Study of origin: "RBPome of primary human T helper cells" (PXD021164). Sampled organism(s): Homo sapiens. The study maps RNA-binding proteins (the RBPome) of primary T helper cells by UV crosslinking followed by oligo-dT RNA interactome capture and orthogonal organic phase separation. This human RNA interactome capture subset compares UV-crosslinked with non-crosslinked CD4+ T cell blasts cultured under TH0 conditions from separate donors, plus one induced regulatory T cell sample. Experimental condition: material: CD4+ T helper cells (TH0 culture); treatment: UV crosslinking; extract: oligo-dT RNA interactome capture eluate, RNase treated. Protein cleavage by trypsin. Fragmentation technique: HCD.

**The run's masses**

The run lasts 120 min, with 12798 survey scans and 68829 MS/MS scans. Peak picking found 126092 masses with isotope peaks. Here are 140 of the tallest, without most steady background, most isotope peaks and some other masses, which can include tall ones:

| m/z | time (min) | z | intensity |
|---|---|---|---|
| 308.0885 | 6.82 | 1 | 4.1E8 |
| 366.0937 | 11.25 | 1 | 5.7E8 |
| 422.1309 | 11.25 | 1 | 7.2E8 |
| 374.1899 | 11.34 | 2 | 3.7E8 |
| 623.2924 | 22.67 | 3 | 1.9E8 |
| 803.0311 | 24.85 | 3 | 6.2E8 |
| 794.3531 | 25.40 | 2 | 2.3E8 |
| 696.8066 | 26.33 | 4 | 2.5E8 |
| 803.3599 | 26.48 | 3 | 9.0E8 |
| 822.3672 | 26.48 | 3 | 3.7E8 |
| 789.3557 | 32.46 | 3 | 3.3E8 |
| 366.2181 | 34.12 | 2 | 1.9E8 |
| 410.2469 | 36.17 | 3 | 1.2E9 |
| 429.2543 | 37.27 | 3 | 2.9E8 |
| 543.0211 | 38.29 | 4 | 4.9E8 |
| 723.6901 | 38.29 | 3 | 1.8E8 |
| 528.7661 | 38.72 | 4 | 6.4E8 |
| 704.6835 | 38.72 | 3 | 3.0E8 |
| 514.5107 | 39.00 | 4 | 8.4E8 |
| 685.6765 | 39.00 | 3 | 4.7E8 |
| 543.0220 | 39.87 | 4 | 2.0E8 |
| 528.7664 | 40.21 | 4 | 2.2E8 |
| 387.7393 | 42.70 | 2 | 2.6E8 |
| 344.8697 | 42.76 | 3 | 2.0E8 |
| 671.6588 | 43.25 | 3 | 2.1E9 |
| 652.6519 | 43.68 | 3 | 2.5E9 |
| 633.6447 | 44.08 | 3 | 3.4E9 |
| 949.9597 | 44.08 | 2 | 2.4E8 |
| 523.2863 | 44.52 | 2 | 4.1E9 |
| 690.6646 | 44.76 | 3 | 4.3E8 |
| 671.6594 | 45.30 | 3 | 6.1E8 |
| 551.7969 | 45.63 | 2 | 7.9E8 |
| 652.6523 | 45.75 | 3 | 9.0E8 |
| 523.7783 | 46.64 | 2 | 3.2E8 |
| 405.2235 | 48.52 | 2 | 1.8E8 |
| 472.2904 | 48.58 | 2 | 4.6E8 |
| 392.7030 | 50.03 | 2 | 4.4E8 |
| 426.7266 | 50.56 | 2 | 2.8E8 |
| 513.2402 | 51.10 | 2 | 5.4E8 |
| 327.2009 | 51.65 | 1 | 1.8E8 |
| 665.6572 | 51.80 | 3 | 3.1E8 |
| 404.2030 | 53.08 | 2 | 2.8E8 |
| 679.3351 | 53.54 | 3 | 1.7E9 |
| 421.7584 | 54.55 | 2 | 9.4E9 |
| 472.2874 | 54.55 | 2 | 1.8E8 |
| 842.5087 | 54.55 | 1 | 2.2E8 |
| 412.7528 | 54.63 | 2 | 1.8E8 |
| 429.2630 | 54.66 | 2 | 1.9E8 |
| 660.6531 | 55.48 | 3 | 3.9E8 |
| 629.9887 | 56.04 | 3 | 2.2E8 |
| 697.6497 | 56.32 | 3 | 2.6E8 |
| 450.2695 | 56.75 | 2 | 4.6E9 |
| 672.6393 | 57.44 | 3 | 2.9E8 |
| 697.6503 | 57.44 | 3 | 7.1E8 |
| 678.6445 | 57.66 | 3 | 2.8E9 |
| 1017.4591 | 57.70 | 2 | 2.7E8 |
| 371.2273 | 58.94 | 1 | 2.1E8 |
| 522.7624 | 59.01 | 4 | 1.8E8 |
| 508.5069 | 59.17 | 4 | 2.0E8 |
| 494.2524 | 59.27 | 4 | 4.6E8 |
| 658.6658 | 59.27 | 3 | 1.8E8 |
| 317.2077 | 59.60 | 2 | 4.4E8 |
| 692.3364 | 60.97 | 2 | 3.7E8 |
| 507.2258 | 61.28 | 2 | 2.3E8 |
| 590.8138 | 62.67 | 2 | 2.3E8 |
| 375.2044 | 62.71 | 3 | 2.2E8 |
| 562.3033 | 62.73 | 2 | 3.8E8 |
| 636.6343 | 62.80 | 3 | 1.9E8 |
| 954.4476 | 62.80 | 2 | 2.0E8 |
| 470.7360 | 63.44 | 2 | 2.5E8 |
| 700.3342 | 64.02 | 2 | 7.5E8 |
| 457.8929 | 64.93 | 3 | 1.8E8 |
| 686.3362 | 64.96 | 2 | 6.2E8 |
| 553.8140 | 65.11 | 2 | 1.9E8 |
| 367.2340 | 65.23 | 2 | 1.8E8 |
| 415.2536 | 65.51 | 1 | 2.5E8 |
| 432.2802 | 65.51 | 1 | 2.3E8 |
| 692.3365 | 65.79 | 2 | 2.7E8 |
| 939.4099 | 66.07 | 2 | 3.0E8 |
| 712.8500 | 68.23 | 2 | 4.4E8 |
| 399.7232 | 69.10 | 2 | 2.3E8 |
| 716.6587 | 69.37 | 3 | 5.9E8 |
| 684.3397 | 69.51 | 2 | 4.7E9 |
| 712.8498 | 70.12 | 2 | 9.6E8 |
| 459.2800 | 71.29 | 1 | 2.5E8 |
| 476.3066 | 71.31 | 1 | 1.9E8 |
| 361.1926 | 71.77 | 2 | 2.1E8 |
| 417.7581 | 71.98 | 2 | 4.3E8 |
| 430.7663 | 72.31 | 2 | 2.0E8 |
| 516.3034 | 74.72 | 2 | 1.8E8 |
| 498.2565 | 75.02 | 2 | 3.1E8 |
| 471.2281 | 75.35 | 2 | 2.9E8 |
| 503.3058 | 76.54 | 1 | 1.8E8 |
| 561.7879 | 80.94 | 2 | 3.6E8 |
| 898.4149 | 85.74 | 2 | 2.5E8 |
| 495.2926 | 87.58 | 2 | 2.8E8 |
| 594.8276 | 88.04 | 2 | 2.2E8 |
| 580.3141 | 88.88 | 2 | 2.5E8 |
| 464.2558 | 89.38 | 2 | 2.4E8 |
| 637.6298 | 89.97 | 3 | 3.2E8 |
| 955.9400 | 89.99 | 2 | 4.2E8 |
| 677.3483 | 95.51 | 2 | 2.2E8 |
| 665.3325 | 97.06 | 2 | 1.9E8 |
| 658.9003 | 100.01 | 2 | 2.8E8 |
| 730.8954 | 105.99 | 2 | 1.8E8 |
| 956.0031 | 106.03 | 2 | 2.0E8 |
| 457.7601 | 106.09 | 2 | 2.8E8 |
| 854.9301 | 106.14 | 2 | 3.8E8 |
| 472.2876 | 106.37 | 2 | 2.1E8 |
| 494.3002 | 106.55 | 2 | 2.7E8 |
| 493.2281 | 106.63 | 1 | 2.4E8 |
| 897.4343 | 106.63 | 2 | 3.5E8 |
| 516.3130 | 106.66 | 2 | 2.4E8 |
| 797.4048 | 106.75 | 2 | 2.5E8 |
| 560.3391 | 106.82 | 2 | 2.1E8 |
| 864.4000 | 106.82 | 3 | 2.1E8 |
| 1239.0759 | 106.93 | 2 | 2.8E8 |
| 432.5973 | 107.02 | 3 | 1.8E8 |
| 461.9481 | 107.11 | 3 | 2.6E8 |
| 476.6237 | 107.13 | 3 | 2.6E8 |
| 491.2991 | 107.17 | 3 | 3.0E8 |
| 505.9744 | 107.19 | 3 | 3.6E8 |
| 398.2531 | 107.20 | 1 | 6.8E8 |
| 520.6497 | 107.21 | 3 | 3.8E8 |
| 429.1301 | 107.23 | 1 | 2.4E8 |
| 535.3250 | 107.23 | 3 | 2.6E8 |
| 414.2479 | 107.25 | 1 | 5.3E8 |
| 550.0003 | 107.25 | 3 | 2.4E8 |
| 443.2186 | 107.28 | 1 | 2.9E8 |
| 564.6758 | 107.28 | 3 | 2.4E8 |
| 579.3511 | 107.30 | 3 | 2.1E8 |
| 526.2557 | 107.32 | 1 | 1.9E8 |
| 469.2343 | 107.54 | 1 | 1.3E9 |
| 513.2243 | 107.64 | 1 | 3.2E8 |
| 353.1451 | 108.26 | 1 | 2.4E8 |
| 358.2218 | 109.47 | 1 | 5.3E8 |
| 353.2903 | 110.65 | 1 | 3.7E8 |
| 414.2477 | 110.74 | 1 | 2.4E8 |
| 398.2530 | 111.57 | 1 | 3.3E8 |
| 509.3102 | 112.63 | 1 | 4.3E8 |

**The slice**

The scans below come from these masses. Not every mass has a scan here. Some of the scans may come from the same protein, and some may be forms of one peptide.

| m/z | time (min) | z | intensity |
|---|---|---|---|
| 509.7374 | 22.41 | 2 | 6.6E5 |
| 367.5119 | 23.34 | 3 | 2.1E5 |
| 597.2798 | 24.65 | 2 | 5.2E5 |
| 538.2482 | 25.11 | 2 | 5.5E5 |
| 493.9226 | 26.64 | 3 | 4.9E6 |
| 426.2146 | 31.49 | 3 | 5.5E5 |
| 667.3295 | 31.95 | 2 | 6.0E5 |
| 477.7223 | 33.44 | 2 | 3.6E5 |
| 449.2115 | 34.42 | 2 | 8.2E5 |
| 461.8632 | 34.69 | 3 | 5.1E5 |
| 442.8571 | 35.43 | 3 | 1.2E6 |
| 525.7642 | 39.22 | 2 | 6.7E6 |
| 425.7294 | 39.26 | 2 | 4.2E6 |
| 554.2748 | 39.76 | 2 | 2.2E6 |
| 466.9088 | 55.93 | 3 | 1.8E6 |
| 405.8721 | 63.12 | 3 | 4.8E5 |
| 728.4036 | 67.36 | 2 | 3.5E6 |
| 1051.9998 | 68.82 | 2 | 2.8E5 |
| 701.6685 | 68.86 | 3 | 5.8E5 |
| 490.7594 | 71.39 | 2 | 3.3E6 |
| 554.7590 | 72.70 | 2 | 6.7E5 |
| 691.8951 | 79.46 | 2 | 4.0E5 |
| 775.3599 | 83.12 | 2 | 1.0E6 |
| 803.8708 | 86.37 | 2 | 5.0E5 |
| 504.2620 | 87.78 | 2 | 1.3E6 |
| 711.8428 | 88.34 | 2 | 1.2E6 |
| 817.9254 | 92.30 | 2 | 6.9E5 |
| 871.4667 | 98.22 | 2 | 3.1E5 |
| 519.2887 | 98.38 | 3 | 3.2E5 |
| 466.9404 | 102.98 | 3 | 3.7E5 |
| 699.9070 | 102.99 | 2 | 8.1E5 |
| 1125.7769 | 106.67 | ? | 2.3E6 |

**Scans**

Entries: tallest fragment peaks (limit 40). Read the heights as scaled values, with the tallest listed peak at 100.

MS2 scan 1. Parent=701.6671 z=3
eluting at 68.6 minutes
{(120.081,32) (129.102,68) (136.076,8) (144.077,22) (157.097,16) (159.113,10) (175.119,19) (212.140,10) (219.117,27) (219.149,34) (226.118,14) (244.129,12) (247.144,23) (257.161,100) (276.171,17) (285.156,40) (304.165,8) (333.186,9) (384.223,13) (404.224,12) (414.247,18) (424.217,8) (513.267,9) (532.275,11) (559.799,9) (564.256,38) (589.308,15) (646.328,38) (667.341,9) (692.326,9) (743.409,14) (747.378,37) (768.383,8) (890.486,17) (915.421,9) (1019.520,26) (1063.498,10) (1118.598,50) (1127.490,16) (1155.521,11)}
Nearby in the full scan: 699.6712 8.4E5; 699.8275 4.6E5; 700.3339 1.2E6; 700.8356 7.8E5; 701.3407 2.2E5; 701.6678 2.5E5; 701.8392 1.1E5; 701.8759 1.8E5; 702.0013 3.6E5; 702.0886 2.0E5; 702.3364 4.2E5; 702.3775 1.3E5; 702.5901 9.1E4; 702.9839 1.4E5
Interpreted peaks: y(3) (424.217); y(6) (667.341); y(7) (768.383); y(8) (915.421); y(10) (1127.490); y(10)^2 (564.256); b(2) (157.097); b(3) (244.129); y(10)-64 (1063.498); b(3)-18 (226.118); a(2) (129.102); immonium Y (136.076)
Top candidate: GVSVSSSTTGLPDM[+15.9949]TGSVYNK 0.90
Protein: Ubiquitin-associated protein 2 (UBAP2, Q5T6F2)

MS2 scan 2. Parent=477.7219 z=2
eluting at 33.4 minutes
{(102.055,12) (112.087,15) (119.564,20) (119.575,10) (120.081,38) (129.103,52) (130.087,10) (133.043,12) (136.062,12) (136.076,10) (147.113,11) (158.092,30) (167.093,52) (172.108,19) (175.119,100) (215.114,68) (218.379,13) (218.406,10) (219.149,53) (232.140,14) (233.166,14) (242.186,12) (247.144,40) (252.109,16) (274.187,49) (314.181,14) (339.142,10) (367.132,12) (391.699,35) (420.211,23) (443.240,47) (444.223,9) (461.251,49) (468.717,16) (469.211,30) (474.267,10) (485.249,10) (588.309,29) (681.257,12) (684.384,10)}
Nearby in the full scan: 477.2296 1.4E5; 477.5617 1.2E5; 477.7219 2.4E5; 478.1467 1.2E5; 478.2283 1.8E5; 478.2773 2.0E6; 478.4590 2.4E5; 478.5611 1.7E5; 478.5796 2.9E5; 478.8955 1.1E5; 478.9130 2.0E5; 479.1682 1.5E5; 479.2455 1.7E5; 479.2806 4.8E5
Interpreted peaks: y(1) (175.119); y(2) (274.187); y(4) (474.267); b(5) (681.257); y(1)-17 (158.092); prec-18^2 (468.717); prec-17^2 (469.211); immonium E (102.055); immonium R-17 (112.087); immonium Y (136.076)
Top candidate: [+57.0215]-MEYAEVR 0.40; else none of these 0.60
Protein: Geranylgeranyl transferase type-2 subunit alpha (RABGGTA, Q92696), if the peptide is right

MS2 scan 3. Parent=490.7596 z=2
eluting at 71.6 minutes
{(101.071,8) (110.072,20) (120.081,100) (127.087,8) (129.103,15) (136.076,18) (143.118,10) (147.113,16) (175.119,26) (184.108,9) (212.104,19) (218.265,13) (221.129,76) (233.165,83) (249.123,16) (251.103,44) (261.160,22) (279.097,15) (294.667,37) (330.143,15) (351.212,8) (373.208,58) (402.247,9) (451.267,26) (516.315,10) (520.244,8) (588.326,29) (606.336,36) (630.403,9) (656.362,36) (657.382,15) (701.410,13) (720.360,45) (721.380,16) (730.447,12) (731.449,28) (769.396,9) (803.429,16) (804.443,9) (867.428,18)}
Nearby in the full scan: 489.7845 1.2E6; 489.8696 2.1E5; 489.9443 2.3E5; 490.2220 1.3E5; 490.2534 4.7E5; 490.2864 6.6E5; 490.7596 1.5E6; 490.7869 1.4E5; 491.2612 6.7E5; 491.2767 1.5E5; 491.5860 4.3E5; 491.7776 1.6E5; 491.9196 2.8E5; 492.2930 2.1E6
Interpreted peaks: y(1) (147.113); y(3) (373.208); y(4) (520.244); y(6) (720.360); y(7) (867.428); b(2) (261.160); y(1)-18 (129.103); y(6)-64 (656.362); y(7)-64 (803.429); a(2) (233.165); immonium F (120.081)
Top candidate: IFSLM[+15.9949]PEK 0.99
Protein: Small ribosomal subunit protein mS39 (PTCD3, Q96EY7)

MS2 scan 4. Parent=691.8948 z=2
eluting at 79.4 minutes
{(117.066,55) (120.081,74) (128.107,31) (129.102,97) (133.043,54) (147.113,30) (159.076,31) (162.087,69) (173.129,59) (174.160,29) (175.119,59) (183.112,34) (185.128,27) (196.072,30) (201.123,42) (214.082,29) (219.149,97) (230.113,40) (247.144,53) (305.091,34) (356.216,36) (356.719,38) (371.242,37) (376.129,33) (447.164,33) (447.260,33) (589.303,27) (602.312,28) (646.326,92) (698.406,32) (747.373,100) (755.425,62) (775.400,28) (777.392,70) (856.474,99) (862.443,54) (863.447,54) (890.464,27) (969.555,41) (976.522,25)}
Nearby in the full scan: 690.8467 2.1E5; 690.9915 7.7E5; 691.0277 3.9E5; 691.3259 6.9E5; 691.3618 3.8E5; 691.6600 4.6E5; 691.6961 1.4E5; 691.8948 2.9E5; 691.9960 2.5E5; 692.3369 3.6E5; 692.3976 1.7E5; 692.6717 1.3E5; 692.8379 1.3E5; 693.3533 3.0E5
Interpreted peaks: y(1) (175.119); y(3) (371.242); y(6) (698.406); y(7) (755.425); y(8) (856.474); y(9) (969.555); b(2) (185.128)
Top candidate: LATQLTGPVMPVR 0.99
Protein: Large ribosomal subunit protein eL13 (RPL13, P26373)

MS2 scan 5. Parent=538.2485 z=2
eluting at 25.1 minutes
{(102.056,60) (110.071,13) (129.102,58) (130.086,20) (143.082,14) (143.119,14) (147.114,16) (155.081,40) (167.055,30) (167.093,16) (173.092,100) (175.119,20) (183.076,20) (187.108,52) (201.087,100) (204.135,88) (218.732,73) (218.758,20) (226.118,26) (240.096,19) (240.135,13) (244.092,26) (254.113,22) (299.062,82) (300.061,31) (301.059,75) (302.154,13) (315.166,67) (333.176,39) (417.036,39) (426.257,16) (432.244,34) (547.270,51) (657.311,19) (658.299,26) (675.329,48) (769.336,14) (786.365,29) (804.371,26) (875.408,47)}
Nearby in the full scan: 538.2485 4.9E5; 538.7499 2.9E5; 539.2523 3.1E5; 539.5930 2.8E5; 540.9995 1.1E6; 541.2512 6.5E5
Interpreted peaks: y(1) (147.114); y(2) (333.176); y(3) (432.244); y(4) (547.270); y(5) (675.329); y(6) (804.371); y(7) (875.408); b(2) (201.087); y(1)-18 (129.102); y(1)-17 (130.086); y(2)-18 (315.166); y(5)-17 (658.299); y(6)-18 (786.365); b(2)-18 (183.076); b(3)-18 (254.113); a(1) (102.056); a(2) (173.092); int(AA) (143.082); int(QD) (244.092)
Top candidate: EAAEQDVE[+57.0215]K 0.75; else none of these 0.25
Protein: Large ribosomal subunit protein eL13 (RPL13, P26373), if the peptide is right

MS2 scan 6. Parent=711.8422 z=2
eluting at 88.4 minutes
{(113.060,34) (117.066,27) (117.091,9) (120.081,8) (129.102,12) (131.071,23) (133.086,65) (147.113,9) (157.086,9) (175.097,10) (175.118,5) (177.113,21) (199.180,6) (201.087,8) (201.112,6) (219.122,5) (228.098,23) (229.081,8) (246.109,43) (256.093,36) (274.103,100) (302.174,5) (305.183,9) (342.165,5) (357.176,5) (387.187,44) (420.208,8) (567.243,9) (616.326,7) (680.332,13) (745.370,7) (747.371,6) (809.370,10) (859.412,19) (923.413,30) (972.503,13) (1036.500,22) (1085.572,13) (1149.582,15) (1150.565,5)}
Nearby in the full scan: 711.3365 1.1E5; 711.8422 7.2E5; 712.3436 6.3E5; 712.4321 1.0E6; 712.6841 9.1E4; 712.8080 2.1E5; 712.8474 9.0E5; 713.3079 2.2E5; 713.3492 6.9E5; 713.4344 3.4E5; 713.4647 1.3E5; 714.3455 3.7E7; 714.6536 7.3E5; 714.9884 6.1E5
Interpreted peaks: y(1) (147.113); y(3) (305.183); y(4) (420.208); y(5) (567.243); y(6) (680.332); y(7) (809.370); y(8) (923.413); y(9) (1036.500); y(10) (1149.582); b(2) (274.103); b(3) (387.187); y(1)-18 (129.102); y(6)-64 (616.326); y(7)-64 (745.370); y(8)-64 (859.412); y(9)-64 (972.503); b(2)-18 (256.093); a(1) (117.066); a(2) (246.109); int(LNE) (357.176)
Top candidate: [+57.0215]-SELLNELM[+15.9949]DSAK 0.60; else SE[+57.0215]LLNELM[+15.9949]DSAK 0.15; else none of these 0.25
Protein: Small ribosomal subunit protein mS39 (PTCD3, Q96EY7), if the peptide is right

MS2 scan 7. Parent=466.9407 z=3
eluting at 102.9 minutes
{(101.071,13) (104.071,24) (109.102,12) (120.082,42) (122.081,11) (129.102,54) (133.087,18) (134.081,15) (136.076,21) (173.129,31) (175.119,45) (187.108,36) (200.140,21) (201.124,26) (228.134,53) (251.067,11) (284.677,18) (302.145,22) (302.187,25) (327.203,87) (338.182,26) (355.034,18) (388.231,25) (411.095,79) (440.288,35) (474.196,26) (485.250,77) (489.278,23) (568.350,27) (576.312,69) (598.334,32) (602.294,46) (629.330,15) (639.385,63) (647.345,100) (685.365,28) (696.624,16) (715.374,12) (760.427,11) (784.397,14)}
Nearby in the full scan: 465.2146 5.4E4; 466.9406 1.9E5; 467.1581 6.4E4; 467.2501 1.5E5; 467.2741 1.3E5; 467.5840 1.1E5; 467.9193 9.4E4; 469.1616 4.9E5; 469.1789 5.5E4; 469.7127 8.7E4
Interpreted peaks: y(1) (175.119); y(3) (388.231); y(4) (489.278); y(5) (576.312); y(6) (647.345); y(7) (760.427); b(2) (228.134); b(3) (327.203); b(4) (440.288); b(5) (568.350); b(6) (639.385); y(6)-18 (629.330); a(1) (129.102); a(2) (200.140); int(TV-28) (173.129); int(TV) (201.124); immonium Q (101.071)
Top candidate: [+57.0215]-VAVLQALASTVNR 0.75; else none of these 0.25
Protein: Small ribosomal subunit protein mS39 (PTCD3, Q96EY7), if the peptide is right

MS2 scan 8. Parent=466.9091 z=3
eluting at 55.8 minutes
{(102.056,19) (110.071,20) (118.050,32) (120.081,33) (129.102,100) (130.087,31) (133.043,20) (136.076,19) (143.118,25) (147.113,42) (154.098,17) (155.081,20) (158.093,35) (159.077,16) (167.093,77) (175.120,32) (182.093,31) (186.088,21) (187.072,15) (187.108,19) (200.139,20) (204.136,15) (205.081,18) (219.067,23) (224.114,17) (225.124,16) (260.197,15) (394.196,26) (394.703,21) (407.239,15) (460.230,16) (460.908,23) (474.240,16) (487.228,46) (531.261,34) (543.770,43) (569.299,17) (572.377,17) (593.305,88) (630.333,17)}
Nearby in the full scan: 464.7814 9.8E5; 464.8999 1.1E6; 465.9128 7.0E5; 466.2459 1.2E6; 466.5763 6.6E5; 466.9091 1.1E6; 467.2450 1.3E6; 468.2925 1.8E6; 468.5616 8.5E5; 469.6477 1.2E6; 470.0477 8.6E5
Interpreted peaks: y(1) (175.120); y(5) (593.305); y(6)^2 (394.196); y(8)^2 (487.228); y(9)^2 (543.770); y(1)-17 (158.093); b(2)-18 (182.093); b(7)-18^2 (394.703); prec-18^3 (460.908); immonium E (102.056); immonium H (110.071); immonium F (120.081)
Top candidate: QAILGEH[+57.0215]PSSFR 0.40; else none of these 0.60
Protein: Heterogeneous nuclear ribonucleoprotein L-like (HNRNPLL, Q8WVV9), if the peptide is right

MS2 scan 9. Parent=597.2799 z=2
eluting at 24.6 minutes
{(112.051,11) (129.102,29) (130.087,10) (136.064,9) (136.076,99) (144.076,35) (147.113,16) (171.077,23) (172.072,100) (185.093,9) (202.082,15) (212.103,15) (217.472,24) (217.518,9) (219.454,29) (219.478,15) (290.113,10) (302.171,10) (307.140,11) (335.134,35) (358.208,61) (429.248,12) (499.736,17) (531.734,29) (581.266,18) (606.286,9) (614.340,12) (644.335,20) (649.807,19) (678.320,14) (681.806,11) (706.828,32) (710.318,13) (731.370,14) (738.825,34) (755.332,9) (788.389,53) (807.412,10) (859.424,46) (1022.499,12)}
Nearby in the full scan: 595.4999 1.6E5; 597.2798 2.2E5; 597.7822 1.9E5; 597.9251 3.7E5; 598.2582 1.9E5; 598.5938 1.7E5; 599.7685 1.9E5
Interpreted peaks: y(1) (147.113); y(3) (358.208); y(4) (429.248); y(6) (644.335); y(7) (731.370); y(8) (788.389); y(9) (859.424); y(10) (1022.499); b(2) (172.072); b(3) (335.134); y(1)-18 (129.102); y(1)-17 (130.087); a(2) (144.076); a(3) (307.140); int(PN) (212.103); immonium Y (136.076)
Top candidate: [+57.0215]-GGYAGSSQAPNK 0.70; else none of these 0.30
Protein: Ubiquitin-associated protein 2 (UBAP2, Q5T6F2), if the peptide is right

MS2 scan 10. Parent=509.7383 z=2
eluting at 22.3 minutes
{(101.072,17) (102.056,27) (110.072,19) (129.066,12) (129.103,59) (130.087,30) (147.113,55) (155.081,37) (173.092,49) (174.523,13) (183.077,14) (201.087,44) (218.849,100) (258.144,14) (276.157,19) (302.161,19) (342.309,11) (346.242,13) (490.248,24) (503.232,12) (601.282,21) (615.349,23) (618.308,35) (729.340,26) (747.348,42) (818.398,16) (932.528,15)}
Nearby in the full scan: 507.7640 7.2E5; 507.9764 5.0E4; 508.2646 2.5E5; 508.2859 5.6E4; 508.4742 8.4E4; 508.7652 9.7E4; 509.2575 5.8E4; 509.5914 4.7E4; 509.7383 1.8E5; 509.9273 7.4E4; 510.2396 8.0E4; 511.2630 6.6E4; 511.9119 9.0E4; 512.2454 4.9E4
Interpreted peaks: y(1) (147.113); y(2) (276.157); y(4) (490.248); y(5) (618.308); y(6) (747.348); y(7) (818.398); b(2) (201.087); y(1)-18 (129.103); y(1)-17 (130.087); y(2)-18 (258.144); y(5)-17 (601.282); y(6)-18 (729.340); b(2)-18 (183.077); a(1) (102.056); a(2) (173.092); immonium Q (101.072)
Top candidate: EAAEQDVEK 0.99
Protein: Large ribosomal subunit protein eL13 (RPL13, P26373)

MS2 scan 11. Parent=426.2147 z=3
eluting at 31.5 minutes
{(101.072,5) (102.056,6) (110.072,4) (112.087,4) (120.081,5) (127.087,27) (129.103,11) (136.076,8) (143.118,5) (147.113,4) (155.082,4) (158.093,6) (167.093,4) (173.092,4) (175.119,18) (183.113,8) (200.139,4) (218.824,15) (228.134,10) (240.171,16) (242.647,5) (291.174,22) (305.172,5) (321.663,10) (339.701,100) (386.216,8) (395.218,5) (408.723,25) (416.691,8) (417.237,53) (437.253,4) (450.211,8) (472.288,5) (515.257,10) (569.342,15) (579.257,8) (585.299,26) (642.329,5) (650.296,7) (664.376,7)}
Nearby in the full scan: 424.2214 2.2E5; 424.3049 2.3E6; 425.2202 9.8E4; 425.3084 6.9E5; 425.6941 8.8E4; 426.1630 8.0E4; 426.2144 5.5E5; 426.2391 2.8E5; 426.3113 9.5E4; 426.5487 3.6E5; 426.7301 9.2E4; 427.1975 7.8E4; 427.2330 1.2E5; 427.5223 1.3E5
Interpreted peaks: y(1) (175.119); y(3) (450.211); y(4) (579.257); y(5) (650.296); b(2) (228.134); y(1)-17 (158.093); y(3)-64 (386.216); y(4)-64 (515.257); b(4)-18 (437.253); a(1) (101.072); a(2) (200.139); immonium E (102.056); immonium R-17 (112.087)
Top candidate: QVVQATAEQM[+15.9949]R 0.90
Protein: Ubiquitin-associated protein 2 (UBAP2, Q5T6F2)

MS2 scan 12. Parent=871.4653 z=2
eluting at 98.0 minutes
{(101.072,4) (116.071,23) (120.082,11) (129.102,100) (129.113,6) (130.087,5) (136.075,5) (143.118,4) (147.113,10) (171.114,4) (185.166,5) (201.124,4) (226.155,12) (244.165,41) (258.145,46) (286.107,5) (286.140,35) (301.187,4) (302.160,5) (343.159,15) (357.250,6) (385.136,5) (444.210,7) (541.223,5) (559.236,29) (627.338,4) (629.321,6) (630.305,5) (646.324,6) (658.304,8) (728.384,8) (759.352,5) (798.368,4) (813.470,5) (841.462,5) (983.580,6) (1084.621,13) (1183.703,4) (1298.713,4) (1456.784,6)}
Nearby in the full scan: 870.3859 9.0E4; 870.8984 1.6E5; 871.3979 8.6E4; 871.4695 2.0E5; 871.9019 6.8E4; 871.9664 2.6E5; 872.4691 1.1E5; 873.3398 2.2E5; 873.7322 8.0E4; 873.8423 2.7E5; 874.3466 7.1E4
Interpreted peaks: y(1) (147.113); y(2) (244.165); y(3) (357.250); y(7) (813.470); y(9) (983.580); y(10) (1084.621); y(11) (1183.703); y(12) (1298.713); y(14) (1456.784); b(2) (286.140); b(3) (343.159); b(4) (444.210); b(5) (559.236); b(6) (658.304); b(7) (759.352); y(1)-17 (130.087); y(2)-18 (226.155); b(5)-18 (541.223); b(8)-18 (798.368); a(1) (129.102); a(2) (258.145); a(6) (630.305); int(GI-28) (143.118); int(GI) (171.114); int(VT) (201.124)
Top candidate: [+57.0215]-VEGTDVTGIEEVVIPK 0.60; else VE[+57.0215]GTDVTGIEEVVIPK 0.15; else none of these 0.25
Protein: Small ribosomal subunit protein mS39 (PTCD3, Q96EY7), if the peptide is right

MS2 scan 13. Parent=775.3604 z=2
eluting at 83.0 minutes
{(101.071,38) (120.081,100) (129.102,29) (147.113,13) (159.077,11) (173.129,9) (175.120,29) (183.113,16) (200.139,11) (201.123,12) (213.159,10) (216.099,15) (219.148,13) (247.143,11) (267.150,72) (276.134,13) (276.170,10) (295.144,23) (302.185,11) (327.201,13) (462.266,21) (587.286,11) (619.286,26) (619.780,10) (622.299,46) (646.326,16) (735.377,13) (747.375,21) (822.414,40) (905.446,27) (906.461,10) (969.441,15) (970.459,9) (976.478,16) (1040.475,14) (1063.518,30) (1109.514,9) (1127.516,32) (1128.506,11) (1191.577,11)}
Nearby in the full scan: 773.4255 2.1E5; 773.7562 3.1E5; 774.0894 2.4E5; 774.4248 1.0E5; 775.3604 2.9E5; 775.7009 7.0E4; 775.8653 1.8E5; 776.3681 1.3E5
Interpreted peaks: y(1) (175.120); y(4) (462.266); y(5) (622.299); y(6) (735.377); y(7) (822.414); y(8) (969.441); y(9) (1040.475); y(10) (1127.516); b(2) (295.144); y(8)-64 (905.446); y(10)-64 (1063.518); y(10)-18 (1109.514); y(11)-64 (1191.577); y(11)-18^2 (619.286); y(11)-17^2 (619.780); a(2) (267.150); int(SA) (159.077); int(SI-28) (173.129); int(SI-18) (183.113); int(SI) (201.123); int(QS) (216.099); int(FQ) (276.134); immonium Q (101.071); immonium F (120.081)
Top candidate: FFQSAM[+15.9949]SIC[+57.0215]SSLR 0.99
Protein: Small ribosomal subunit protein mS39 (PTCD3, Q96EY7)

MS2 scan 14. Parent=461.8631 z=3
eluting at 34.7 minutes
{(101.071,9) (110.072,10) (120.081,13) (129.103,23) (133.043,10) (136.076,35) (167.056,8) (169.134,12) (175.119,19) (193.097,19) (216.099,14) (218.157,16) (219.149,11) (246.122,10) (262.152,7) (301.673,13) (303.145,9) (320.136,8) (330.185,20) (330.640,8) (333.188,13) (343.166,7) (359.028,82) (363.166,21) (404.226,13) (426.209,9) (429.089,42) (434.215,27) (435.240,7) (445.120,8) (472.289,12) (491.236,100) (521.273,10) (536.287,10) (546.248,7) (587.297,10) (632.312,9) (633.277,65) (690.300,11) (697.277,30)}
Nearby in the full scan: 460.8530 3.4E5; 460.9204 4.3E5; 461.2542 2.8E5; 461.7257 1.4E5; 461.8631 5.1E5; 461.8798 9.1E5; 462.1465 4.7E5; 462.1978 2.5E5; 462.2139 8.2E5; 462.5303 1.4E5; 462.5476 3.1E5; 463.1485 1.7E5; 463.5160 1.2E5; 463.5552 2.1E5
Interpreted peaks: y(1) (175.119); y(3) (435.240); y(4) (536.287); y(4)-64 (472.289); a(2) (216.099); immonium H (110.072); immonium C(cam) (133.043); immonium Y (136.076)
Top candidate: NEH[+57.0215]SYC[+57.0215]TM[+15.9949]IR 0.25; else NE[+57.0215]HSYC[+57.0215]TM[+15.9949]IR 0.10; else none of these 0.65
Protein: Small ribosomal subunit protein mS39 (PTCD3, Q96EY7), if the peptide is right

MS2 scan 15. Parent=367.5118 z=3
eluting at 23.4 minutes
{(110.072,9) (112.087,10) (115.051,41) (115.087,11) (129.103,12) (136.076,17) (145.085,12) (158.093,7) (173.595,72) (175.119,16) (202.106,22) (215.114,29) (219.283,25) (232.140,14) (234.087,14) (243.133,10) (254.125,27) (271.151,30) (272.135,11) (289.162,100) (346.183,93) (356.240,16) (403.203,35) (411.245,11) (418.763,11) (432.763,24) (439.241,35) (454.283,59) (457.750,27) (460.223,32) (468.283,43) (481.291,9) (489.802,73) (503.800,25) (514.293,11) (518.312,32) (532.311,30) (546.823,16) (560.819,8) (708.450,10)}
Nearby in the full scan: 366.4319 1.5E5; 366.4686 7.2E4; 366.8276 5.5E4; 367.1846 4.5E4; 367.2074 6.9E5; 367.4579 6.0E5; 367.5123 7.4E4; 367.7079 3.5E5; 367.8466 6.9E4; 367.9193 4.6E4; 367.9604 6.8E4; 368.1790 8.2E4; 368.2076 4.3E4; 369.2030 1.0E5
Interpreted peaks: y(1) (175.119); y(2) (232.140); y(3) (289.162); y(3)^2 (145.085); y(4) (346.183); y(4)^2 (173.595); y(5) (403.203); y(5)^2 (202.106); y(6) (460.223); y(1)-17 (158.093); y(2)-17 (215.114); y(3)-18 (271.151); y(3)-17 (272.135); int(GG) (115.051); immonium R-17 (112.087)
Top candidate: TPRGGGDGGGGGR 0.99
Protein: Heterogeneous nuclear ribonucleoprotein L-like (HNRNPLL, Q8WVV9)

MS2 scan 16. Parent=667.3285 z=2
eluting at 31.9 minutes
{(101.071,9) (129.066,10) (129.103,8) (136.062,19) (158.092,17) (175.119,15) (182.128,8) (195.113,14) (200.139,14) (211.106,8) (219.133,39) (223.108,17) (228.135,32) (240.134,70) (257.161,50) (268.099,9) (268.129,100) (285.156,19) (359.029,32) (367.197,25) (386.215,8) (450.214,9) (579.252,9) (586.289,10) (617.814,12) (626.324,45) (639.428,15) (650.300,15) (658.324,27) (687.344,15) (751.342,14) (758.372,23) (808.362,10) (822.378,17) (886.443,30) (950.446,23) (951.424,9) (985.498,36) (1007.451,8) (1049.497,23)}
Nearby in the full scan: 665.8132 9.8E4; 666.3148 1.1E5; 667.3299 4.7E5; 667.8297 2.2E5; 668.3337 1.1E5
Interpreted peaks: no ion series assigned
Top candidate: no peptide assigned

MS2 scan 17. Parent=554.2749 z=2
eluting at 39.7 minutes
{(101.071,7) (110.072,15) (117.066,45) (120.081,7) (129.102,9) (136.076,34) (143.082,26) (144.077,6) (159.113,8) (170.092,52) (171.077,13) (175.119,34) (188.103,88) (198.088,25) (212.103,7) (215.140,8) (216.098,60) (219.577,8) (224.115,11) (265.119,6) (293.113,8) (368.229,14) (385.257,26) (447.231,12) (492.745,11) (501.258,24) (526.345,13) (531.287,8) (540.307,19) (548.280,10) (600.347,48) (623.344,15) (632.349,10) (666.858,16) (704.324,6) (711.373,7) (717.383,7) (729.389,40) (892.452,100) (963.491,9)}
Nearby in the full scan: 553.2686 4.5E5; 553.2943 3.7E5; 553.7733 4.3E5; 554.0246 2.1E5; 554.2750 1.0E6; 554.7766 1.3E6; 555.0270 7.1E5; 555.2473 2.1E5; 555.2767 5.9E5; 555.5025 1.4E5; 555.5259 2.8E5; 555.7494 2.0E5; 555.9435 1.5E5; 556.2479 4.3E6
Interpreted peaks: y(1) (175.119); y(3) (385.257); y(5) (600.347); y(6) (729.389); y(7) (892.452); y(8) (963.491); b(2) (216.098); y(3)-17 (368.229); y(6)-18 (711.373); b(2)-18 (198.088); a(1) (117.066); a(2) (188.103); int(YE-28) (265.119); int(YE) (293.113); immonium Q (101.071); immonium Y (136.076)
Top candidate: [+57.0215]-SAYESQPIR 0.85; else none of these 0.15
Protein: Small ribosomal subunit protein mS39 (PTCD3, Q96EY7)

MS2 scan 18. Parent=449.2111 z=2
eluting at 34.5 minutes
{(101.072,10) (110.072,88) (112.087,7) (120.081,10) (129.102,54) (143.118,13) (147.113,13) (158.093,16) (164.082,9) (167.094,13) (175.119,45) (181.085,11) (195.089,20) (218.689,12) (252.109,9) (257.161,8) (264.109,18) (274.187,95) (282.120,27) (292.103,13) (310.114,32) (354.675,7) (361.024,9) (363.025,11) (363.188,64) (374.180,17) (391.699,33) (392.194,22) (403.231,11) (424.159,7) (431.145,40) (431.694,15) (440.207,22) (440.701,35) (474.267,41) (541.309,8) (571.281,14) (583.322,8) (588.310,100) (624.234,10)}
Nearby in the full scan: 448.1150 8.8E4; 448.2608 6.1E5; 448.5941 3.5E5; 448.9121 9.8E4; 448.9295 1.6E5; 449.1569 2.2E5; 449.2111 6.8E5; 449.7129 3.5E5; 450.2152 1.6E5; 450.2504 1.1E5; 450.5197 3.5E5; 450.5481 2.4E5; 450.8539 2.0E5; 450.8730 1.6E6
Interpreted peaks: y(1) (175.119); y(2) (274.187); y(3) (403.231); y(4) (474.267); b(3) (424.159); b(5) (624.234); y(1)-17 (158.093); y(2)-17 (257.161); prec-18^2 (440.207); prec-17^2 (440.701); immonium R-17 (112.087)
Top candidate: MEYAEVR 0.95
Protein: Geranylgeranyl transferase type-2 subunit alpha (RABGGTA, Q92696)

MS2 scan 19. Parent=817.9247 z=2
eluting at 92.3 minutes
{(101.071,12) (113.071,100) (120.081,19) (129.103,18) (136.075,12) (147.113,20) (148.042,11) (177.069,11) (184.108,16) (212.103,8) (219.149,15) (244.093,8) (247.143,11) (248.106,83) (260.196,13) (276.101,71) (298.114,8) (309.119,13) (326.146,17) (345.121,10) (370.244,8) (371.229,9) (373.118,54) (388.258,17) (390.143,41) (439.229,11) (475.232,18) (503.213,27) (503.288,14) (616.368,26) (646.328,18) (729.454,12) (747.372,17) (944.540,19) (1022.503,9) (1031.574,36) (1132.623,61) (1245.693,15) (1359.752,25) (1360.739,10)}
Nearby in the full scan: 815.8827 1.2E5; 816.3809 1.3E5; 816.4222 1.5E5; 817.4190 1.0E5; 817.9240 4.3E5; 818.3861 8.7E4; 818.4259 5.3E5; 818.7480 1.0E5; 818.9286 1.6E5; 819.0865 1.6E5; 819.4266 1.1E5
Interpreted peaks: y(1) (147.113); y(2) (260.196); y(3) (388.258); y(4) (503.288); y(5) (616.368); y(6) (729.454); y(8) (944.540); y(9) (1031.574); y(10) (1132.623); y(11) (1245.693); y(12) (1359.752); b(2) (276.101); b(3) (390.143); y(1)-18 (129.103); y(3)-18 (370.244); y(3)-17 (371.229); b(2)-64 (212.103); b(3)-64 (326.146); b(3)-17 (373.118); b(4)-64 (439.229); a(1) (177.069); a(2) (248.106); int(DQ) (244.093); immonium Q (101.071)
Top candidate: [+57.0215]-M[+15.9949]ANITSSQILDQLK 0.60; else none of these 0.40
Protein: Ubiquitin-associated protein 2 (UBAP2, Q5T6F2), if the peptide is right

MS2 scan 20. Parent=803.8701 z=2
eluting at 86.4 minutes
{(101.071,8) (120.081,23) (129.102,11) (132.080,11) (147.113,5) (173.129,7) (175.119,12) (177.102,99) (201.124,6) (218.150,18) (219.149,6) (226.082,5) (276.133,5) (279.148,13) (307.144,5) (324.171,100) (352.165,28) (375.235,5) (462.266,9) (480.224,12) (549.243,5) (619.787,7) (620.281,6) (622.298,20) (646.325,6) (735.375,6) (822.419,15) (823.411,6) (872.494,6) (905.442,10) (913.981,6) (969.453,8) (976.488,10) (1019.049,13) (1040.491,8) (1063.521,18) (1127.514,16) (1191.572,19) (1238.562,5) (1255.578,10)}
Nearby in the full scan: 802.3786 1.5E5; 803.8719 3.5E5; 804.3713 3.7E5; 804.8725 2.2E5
Against scan 13, this peptide measures about 57.02 Da heavier. Recurring here: that scan's y(1), y(4), y(5), y(6), y(7), y(8), y(9) and y(10). Shifted by that mass: that scan's b(2) to 352.165.
Interpreted peaks: y(1) (175.119); y(3) (375.235); y(4) (462.266); y(5) (622.298); y(6) (735.375); y(7) (822.419); y(8) (969.453); y(9) (1040.491); y(10) (1127.514); y(11) (1255.578); b(2) (352.165); b(3) (480.224); y(9)-64 (976.488); y(10)-64 (1063.521); y(11)-64 (1191.572); b(4)-18 (549.243); b(5)-18 (620.281); a(1) (177.102); a(2) (324.171); int(SI-28) (173.129); int(SI) (201.124); int(FQ) (276.133); immonium Q (101.071); immonium F (120.081)
Top candidate: [+57.0215]-FFQSAM[+15.9949]SIC[+57.0215]SSLR 0.70; else none of these 0.30
Protein: Small ribosomal subunit protein mS39 (PTCD3, Q96EY7), if the peptide is right

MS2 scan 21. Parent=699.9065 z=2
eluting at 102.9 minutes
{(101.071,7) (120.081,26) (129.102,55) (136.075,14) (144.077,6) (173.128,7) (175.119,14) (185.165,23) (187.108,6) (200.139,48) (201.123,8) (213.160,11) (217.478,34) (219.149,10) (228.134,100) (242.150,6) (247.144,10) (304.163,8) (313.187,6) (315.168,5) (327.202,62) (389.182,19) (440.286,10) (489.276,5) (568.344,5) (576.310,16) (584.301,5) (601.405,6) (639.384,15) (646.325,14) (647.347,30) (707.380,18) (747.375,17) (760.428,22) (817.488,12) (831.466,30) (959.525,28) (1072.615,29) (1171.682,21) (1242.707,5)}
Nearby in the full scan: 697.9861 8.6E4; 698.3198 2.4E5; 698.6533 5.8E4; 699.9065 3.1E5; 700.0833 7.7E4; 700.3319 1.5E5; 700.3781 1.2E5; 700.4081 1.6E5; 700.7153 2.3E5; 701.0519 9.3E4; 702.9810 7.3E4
Interpreted peaks: y(1) (175.119); y(4) (489.276); y(5) (576.310); y(6) (647.347); y(7) (760.428); y(8) (831.466); y(9) (959.525); y(10) (1072.615); y(11) (1171.682); y(12) (1242.707); b(2) (228.134); b(3) (327.202); b(4) (440.286); b(5) (568.344); b(6) (639.384); y(6)-18^2 (315.168); a(1) (129.102); a(2) (200.139); int(TV-28) (173.128); int(VL-28) (185.165); int(TV) (201.123); int(VL) (213.160); int(LQ) (242.150); int(LQA) (313.187); immonium Q (101.071)
Top candidate: [+57.0215]-VAVLQALASTVNR 0.90
Protein: Small ribosomal subunit protein mS39 (PTCD3, Q96EY7)

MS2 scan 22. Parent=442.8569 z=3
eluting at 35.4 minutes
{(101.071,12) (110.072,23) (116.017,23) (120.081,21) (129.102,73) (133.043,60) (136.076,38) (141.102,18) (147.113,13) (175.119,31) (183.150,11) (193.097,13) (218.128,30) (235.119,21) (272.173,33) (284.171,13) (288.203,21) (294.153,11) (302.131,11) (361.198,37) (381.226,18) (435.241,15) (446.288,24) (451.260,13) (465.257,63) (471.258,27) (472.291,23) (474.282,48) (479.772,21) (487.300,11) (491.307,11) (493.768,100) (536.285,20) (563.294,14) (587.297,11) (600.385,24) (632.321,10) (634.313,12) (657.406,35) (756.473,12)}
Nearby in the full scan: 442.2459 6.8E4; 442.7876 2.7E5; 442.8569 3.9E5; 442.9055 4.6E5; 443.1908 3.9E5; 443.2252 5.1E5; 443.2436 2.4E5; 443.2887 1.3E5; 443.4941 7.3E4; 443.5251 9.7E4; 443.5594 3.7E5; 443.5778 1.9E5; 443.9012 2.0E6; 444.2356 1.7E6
Interpreted peaks: y(1) (175.119); y(2) (288.203); y(3) (435.241); y(4) (536.285); y(4)-64 (472.291); y(5)-64 (632.321); immonium H (110.072); immonium C(cam) (133.043); immonium Y (136.076)
Top candidate: NEHSYC[+57.0215]TM[+15.9949]IR 0.90
Protein: Small ribosomal subunit protein mS39 (PTCD3, Q96EY7)

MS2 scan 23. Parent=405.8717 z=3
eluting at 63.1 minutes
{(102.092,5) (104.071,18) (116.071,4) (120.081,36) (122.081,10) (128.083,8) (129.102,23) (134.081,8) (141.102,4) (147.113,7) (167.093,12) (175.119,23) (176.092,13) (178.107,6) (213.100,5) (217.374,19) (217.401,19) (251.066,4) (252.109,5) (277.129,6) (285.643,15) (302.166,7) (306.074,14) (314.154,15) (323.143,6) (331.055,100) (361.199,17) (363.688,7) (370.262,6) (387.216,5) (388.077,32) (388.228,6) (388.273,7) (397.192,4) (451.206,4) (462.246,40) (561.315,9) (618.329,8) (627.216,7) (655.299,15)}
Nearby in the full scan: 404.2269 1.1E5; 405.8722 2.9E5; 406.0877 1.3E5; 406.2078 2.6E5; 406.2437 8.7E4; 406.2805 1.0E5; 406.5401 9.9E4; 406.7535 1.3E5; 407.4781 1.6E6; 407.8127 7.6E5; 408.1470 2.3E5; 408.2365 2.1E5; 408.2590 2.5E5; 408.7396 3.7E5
Interpreted peaks: y(1) (175.119); y(2) (361.199); y(3) (462.246); y(4) (561.315); y(5) (618.329); b(3) (323.143); b(4) (451.206); b(6) (655.299); immonium F (120.081)
Top candidate: AGH[+57.0215]QFGVTWR 0.45; else [+57.0215]-AGHQFGVTWR 0.30; else none of these 0.25
Protein: Small ribosomal subunit protein mS39 (PTCD3, Q96EY7), if the peptide is right

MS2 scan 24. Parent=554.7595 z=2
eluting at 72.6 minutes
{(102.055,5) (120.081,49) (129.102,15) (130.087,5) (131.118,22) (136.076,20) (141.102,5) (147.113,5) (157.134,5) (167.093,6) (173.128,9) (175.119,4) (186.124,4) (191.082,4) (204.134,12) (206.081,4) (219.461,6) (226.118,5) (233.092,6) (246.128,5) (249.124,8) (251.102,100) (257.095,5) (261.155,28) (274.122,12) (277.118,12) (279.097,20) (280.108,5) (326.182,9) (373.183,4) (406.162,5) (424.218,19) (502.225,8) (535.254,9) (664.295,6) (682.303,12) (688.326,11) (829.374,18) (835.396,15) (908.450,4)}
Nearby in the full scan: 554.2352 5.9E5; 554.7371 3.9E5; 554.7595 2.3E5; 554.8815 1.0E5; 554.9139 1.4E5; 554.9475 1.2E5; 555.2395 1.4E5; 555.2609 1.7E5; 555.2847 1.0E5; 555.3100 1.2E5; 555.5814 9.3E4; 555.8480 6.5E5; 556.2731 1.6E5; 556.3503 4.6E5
Interpreted peaks: y(2) (326.182); y(6) (688.326); y(7) (835.396); b(2) (274.122); a(2) (246.128); immonium F (120.081)
Top candidate: LC[+57.0215]FSTSSH[+57.0215]L 0.40; else none of these 0.60
Protein: Heterogeneous nuclear ribonucleoprotein L-like (HNRNPLL, Q8WVV9), if the peptide is right

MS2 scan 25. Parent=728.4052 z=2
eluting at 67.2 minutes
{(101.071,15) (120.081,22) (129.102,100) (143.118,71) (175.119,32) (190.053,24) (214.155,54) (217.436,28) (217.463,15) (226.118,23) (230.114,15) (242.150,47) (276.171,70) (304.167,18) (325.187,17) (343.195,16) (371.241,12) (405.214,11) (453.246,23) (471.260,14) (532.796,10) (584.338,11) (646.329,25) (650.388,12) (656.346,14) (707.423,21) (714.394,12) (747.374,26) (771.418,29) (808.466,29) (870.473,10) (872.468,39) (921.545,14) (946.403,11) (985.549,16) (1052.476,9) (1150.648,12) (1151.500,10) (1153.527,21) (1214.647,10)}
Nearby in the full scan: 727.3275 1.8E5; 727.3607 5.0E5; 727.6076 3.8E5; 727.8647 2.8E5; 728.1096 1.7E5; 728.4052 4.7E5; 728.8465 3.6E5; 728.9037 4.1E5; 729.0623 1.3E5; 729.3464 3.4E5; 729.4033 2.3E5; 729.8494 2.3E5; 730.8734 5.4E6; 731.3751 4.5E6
Compared with scan 4, this peptide measures about 73.02 Da heavier. Recurring here: that scan's y(1) and y(3). Shifted by that mass: that scan's y(6) to 771.418 (y(7) here).
Interpreted peaks: y(1) (175.119); y(3) (371.241); y(6) (714.394); y(7) (771.418); y(8) (872.468); y(9) (985.549); y(11) (1214.647); b(2) (242.150); b(3) (343.195); b(4) (471.260); b(5) (584.338); y(7)-64 (707.423); y(8)-64 (808.466); y(9)-64 (921.545); b(3)-18 (325.187); b(4)-18 (453.246); a(1) (143.118); a(2) (214.155); int(TQ) (230.114); immonium Q (101.071)
Top candidate: [+57.0215]-LATQLTGPVM[+15.9949]PVR 0.70; else none of these 0.30
Protein: Large ribosomal subunit protein eL13 (RPL13, P26373), if the peptide is right

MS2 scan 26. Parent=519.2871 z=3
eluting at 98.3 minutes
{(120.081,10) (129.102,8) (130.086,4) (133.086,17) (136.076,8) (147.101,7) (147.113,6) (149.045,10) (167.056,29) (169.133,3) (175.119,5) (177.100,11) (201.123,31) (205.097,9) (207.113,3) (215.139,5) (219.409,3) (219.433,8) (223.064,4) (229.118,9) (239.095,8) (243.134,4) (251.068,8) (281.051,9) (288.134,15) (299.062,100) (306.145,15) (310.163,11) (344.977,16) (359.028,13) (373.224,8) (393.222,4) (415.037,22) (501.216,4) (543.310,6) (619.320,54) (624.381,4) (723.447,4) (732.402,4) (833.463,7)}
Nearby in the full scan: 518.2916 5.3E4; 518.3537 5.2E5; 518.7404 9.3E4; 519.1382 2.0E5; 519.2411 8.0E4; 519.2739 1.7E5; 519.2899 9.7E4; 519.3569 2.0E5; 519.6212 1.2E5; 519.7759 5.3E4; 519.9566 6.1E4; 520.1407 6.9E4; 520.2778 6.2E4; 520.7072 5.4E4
Interpreted peaks: y(1) (147.113); y(5) (624.381); y(6) (723.447); y(9)^2 (543.310); b(2) (229.118); y(1)-18 (129.102); y(1)-17 (130.086); a(2) (201.123); immonium Y (136.076)
Top candidate: DLELAYQVH[+57.0215]GLLK 0.35; else none of these 0.65
Protein: Small ribosomal subunit protein mS39 (PTCD3, Q96EY7), if the peptide is right

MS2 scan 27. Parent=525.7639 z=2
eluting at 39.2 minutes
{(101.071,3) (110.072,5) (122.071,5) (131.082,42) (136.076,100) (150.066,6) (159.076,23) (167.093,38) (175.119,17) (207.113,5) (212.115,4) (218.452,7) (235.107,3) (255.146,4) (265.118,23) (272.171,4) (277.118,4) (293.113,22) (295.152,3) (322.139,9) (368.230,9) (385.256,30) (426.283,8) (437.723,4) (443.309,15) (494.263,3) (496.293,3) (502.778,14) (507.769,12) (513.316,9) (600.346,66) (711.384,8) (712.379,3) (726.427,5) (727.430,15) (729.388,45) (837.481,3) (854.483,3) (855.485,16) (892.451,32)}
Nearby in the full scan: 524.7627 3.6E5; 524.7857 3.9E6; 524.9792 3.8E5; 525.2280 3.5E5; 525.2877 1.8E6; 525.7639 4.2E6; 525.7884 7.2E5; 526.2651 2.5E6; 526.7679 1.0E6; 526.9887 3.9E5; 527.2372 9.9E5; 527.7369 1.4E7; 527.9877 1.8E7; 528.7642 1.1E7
Against scan 17, the neutral mass is about 57.02 Da lighter. The peaks in common include scan 17's y(1), y(3), y(5), y(6) and y(7). Moved by the same mass: that scan's b(2) to 159.076.
Interpreted peaks: y(1) (175.119); y(3) (385.256); y(4) (513.316); y(5) (600.346); y(6) (729.388); y(7) (892.451); b(2) (159.076); b(3) (322.139); y(3)-17 (368.230); y(6)-18 (711.384); y(7)-18^2 (437.723); a(2) (131.082); int(AY-28) (207.113); int(AY) (235.107); int(YE-28) (265.118); int(YE) (293.113); immonium Q (101.071); immonium Y (136.076)
Top candidate: SAYESQPIR 0.99
Protein: Small ribosomal subunit protein mS39 (PTCD3, Q96EY7)

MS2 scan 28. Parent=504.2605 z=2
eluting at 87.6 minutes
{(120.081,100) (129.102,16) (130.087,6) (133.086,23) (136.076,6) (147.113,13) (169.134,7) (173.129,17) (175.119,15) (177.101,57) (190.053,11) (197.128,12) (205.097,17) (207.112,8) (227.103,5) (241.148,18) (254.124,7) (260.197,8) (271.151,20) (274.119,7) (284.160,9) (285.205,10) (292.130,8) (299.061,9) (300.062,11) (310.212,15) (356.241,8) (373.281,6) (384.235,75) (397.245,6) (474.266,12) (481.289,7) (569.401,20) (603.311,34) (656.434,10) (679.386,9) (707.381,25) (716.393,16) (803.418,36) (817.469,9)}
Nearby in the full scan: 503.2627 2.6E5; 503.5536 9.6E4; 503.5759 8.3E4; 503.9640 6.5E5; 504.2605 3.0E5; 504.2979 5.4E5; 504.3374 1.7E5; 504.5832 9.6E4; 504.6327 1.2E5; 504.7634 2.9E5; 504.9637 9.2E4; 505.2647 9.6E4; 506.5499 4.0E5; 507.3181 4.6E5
Interpreted peaks: y(1) (175.119); y(3) (474.266); y(4) (603.311); y(5) (716.393); y(6) (803.418); b(2) (205.097); b(3) (292.130); b(3)-18 (274.119); a(2) (177.101); immonium F (120.081)
Top candidate: GFSLEE[+57.0215]LR 0.70; else none of these 0.30
Protein: Large ribosomal subunit protein eL13 (RPL13, P26373), if the peptide is right

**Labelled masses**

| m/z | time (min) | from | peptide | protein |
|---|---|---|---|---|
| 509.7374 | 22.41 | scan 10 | EAAEQDVEK | RPL13 |
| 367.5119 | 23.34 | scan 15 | TPRGGGDGGGGGR | HNRNPLL |
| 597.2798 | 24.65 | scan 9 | [+57.0215]-GGYAGSSQAPNK (uncertain) | UBAP2, if the peptide is right |
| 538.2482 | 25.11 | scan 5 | EAAEQDVE[+57.0215]K (uncertain) | RPL13, if the peptide is right |
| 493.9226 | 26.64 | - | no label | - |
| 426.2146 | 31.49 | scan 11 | QVVQATAEQM[+15.9949]R | UBAP2 |
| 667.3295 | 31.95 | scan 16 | no label | - |
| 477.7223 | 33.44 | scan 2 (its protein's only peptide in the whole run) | [+57.0215]-MEYAEVR (only a guess) | RABGGTA, if the peptide is right (rests on one peptide) |
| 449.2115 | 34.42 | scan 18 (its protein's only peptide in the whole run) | MEYAEVR | RABGGTA (rests on one peptide) |
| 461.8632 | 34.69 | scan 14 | NEH[+57.0215]SYC[+57.0215]TM[+15.9949]IR (only a guess) | PTCD3, if the peptide is right |
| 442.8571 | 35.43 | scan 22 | NEHSYC[+57.0215]TM[+15.9949]IR | PTCD3 |
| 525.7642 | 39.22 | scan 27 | SAYESQPIR | PTCD3 |
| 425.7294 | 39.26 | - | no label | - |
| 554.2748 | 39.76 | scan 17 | [+57.0215]-SAYESQPIR | PTCD3 |
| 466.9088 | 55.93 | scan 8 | QAILGEH[+57.0215]PSSFR (only a guess) | HNRNPLL, if the peptide is right |
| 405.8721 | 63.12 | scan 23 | AGH[+57.0215]QFGVTWR (only a guess) | PTCD3, if the peptide is right |
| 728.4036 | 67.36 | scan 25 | [+57.0215]-LATQLTGPVM[+15.9949]PVR (uncertain) | RPL13, if the peptide is right |
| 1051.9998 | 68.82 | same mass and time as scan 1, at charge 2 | GVSVSSSTTGLPDM[+15.9949]TGSVYNK | UBAP2 |
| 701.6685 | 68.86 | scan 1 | GVSVSSSTTGLPDM[+15.9949]TGSVYNK | UBAP2 |
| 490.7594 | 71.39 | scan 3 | IFSLM[+15.9949]PEK | PTCD3 |
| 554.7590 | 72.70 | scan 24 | LC[+57.0215]FSTSSH[+57.0215]L (only a guess) | HNRNPLL, if the peptide is right |
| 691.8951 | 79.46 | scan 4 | LATQLTGPVMPVR | RPL13 |
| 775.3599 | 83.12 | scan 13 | FFQSAM[+15.9949]SIC[+57.0215]SSLR | PTCD3 |
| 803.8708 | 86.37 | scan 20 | [+57.0215]-FFQSAM[+15.9949]SIC[+57.0215]SSLR (uncertain) | PTCD3, if the peptide is right |
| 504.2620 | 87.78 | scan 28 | GFSLEE[+57.0215]LR (uncertain) | RPL13, if the peptide is right |
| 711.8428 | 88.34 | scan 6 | [+57.0215]-SELLNELM[+15.9949]DSAK (uncertain) | PTCD3, if the peptide is right |
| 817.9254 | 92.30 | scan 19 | [+57.0215]-M[+15.9949]ANITSSQILDQLK (uncertain) | UBAP2, if the peptide is right |
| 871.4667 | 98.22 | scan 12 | [+57.0215]-VEGTDVTGIEEVVIPK (uncertain) | PTCD3, if the peptide is right |
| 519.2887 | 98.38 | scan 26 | DLELAYQVH[+57.0215]GLLK (only a guess) | PTCD3, if the peptide is right |
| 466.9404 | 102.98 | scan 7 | [+57.0215]-VAVLQALASTVNR (uncertain) | PTCD3, if the peptide is right |
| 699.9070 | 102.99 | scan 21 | [+57.0215]-VAVLQALASTVNR | PTCD3 |
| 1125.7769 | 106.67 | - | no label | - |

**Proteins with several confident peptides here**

- Scans 1 and 11: 2 peptides of Ubiquitin-associated protein 2 (UBAP2, Q5T6F2). These scans cover residues 30-40 and 1002-1022 of its 1119 residues. Scans 9 and 19 may belong here too.
- Scans 3, 13, 17, 21, 22 and 27: 5 peptides of Small ribosomal subunit protein mS39 (PTCD3, Q96EY7). These scans cover residues 68-80, 247-264, 415-427 and 557-565 of its 689 residues. Scans 6, 7, 12, 14, 20, 23 and 26 may belong here too.
- Scans 4 and 10: 2 peptides of Large ribosomal subunit protein eL13 (RPL13, P26373). These scans cover residues 146-158 and 201-209 of its 211 residues. Scans 5, 25 and 28 may belong here too.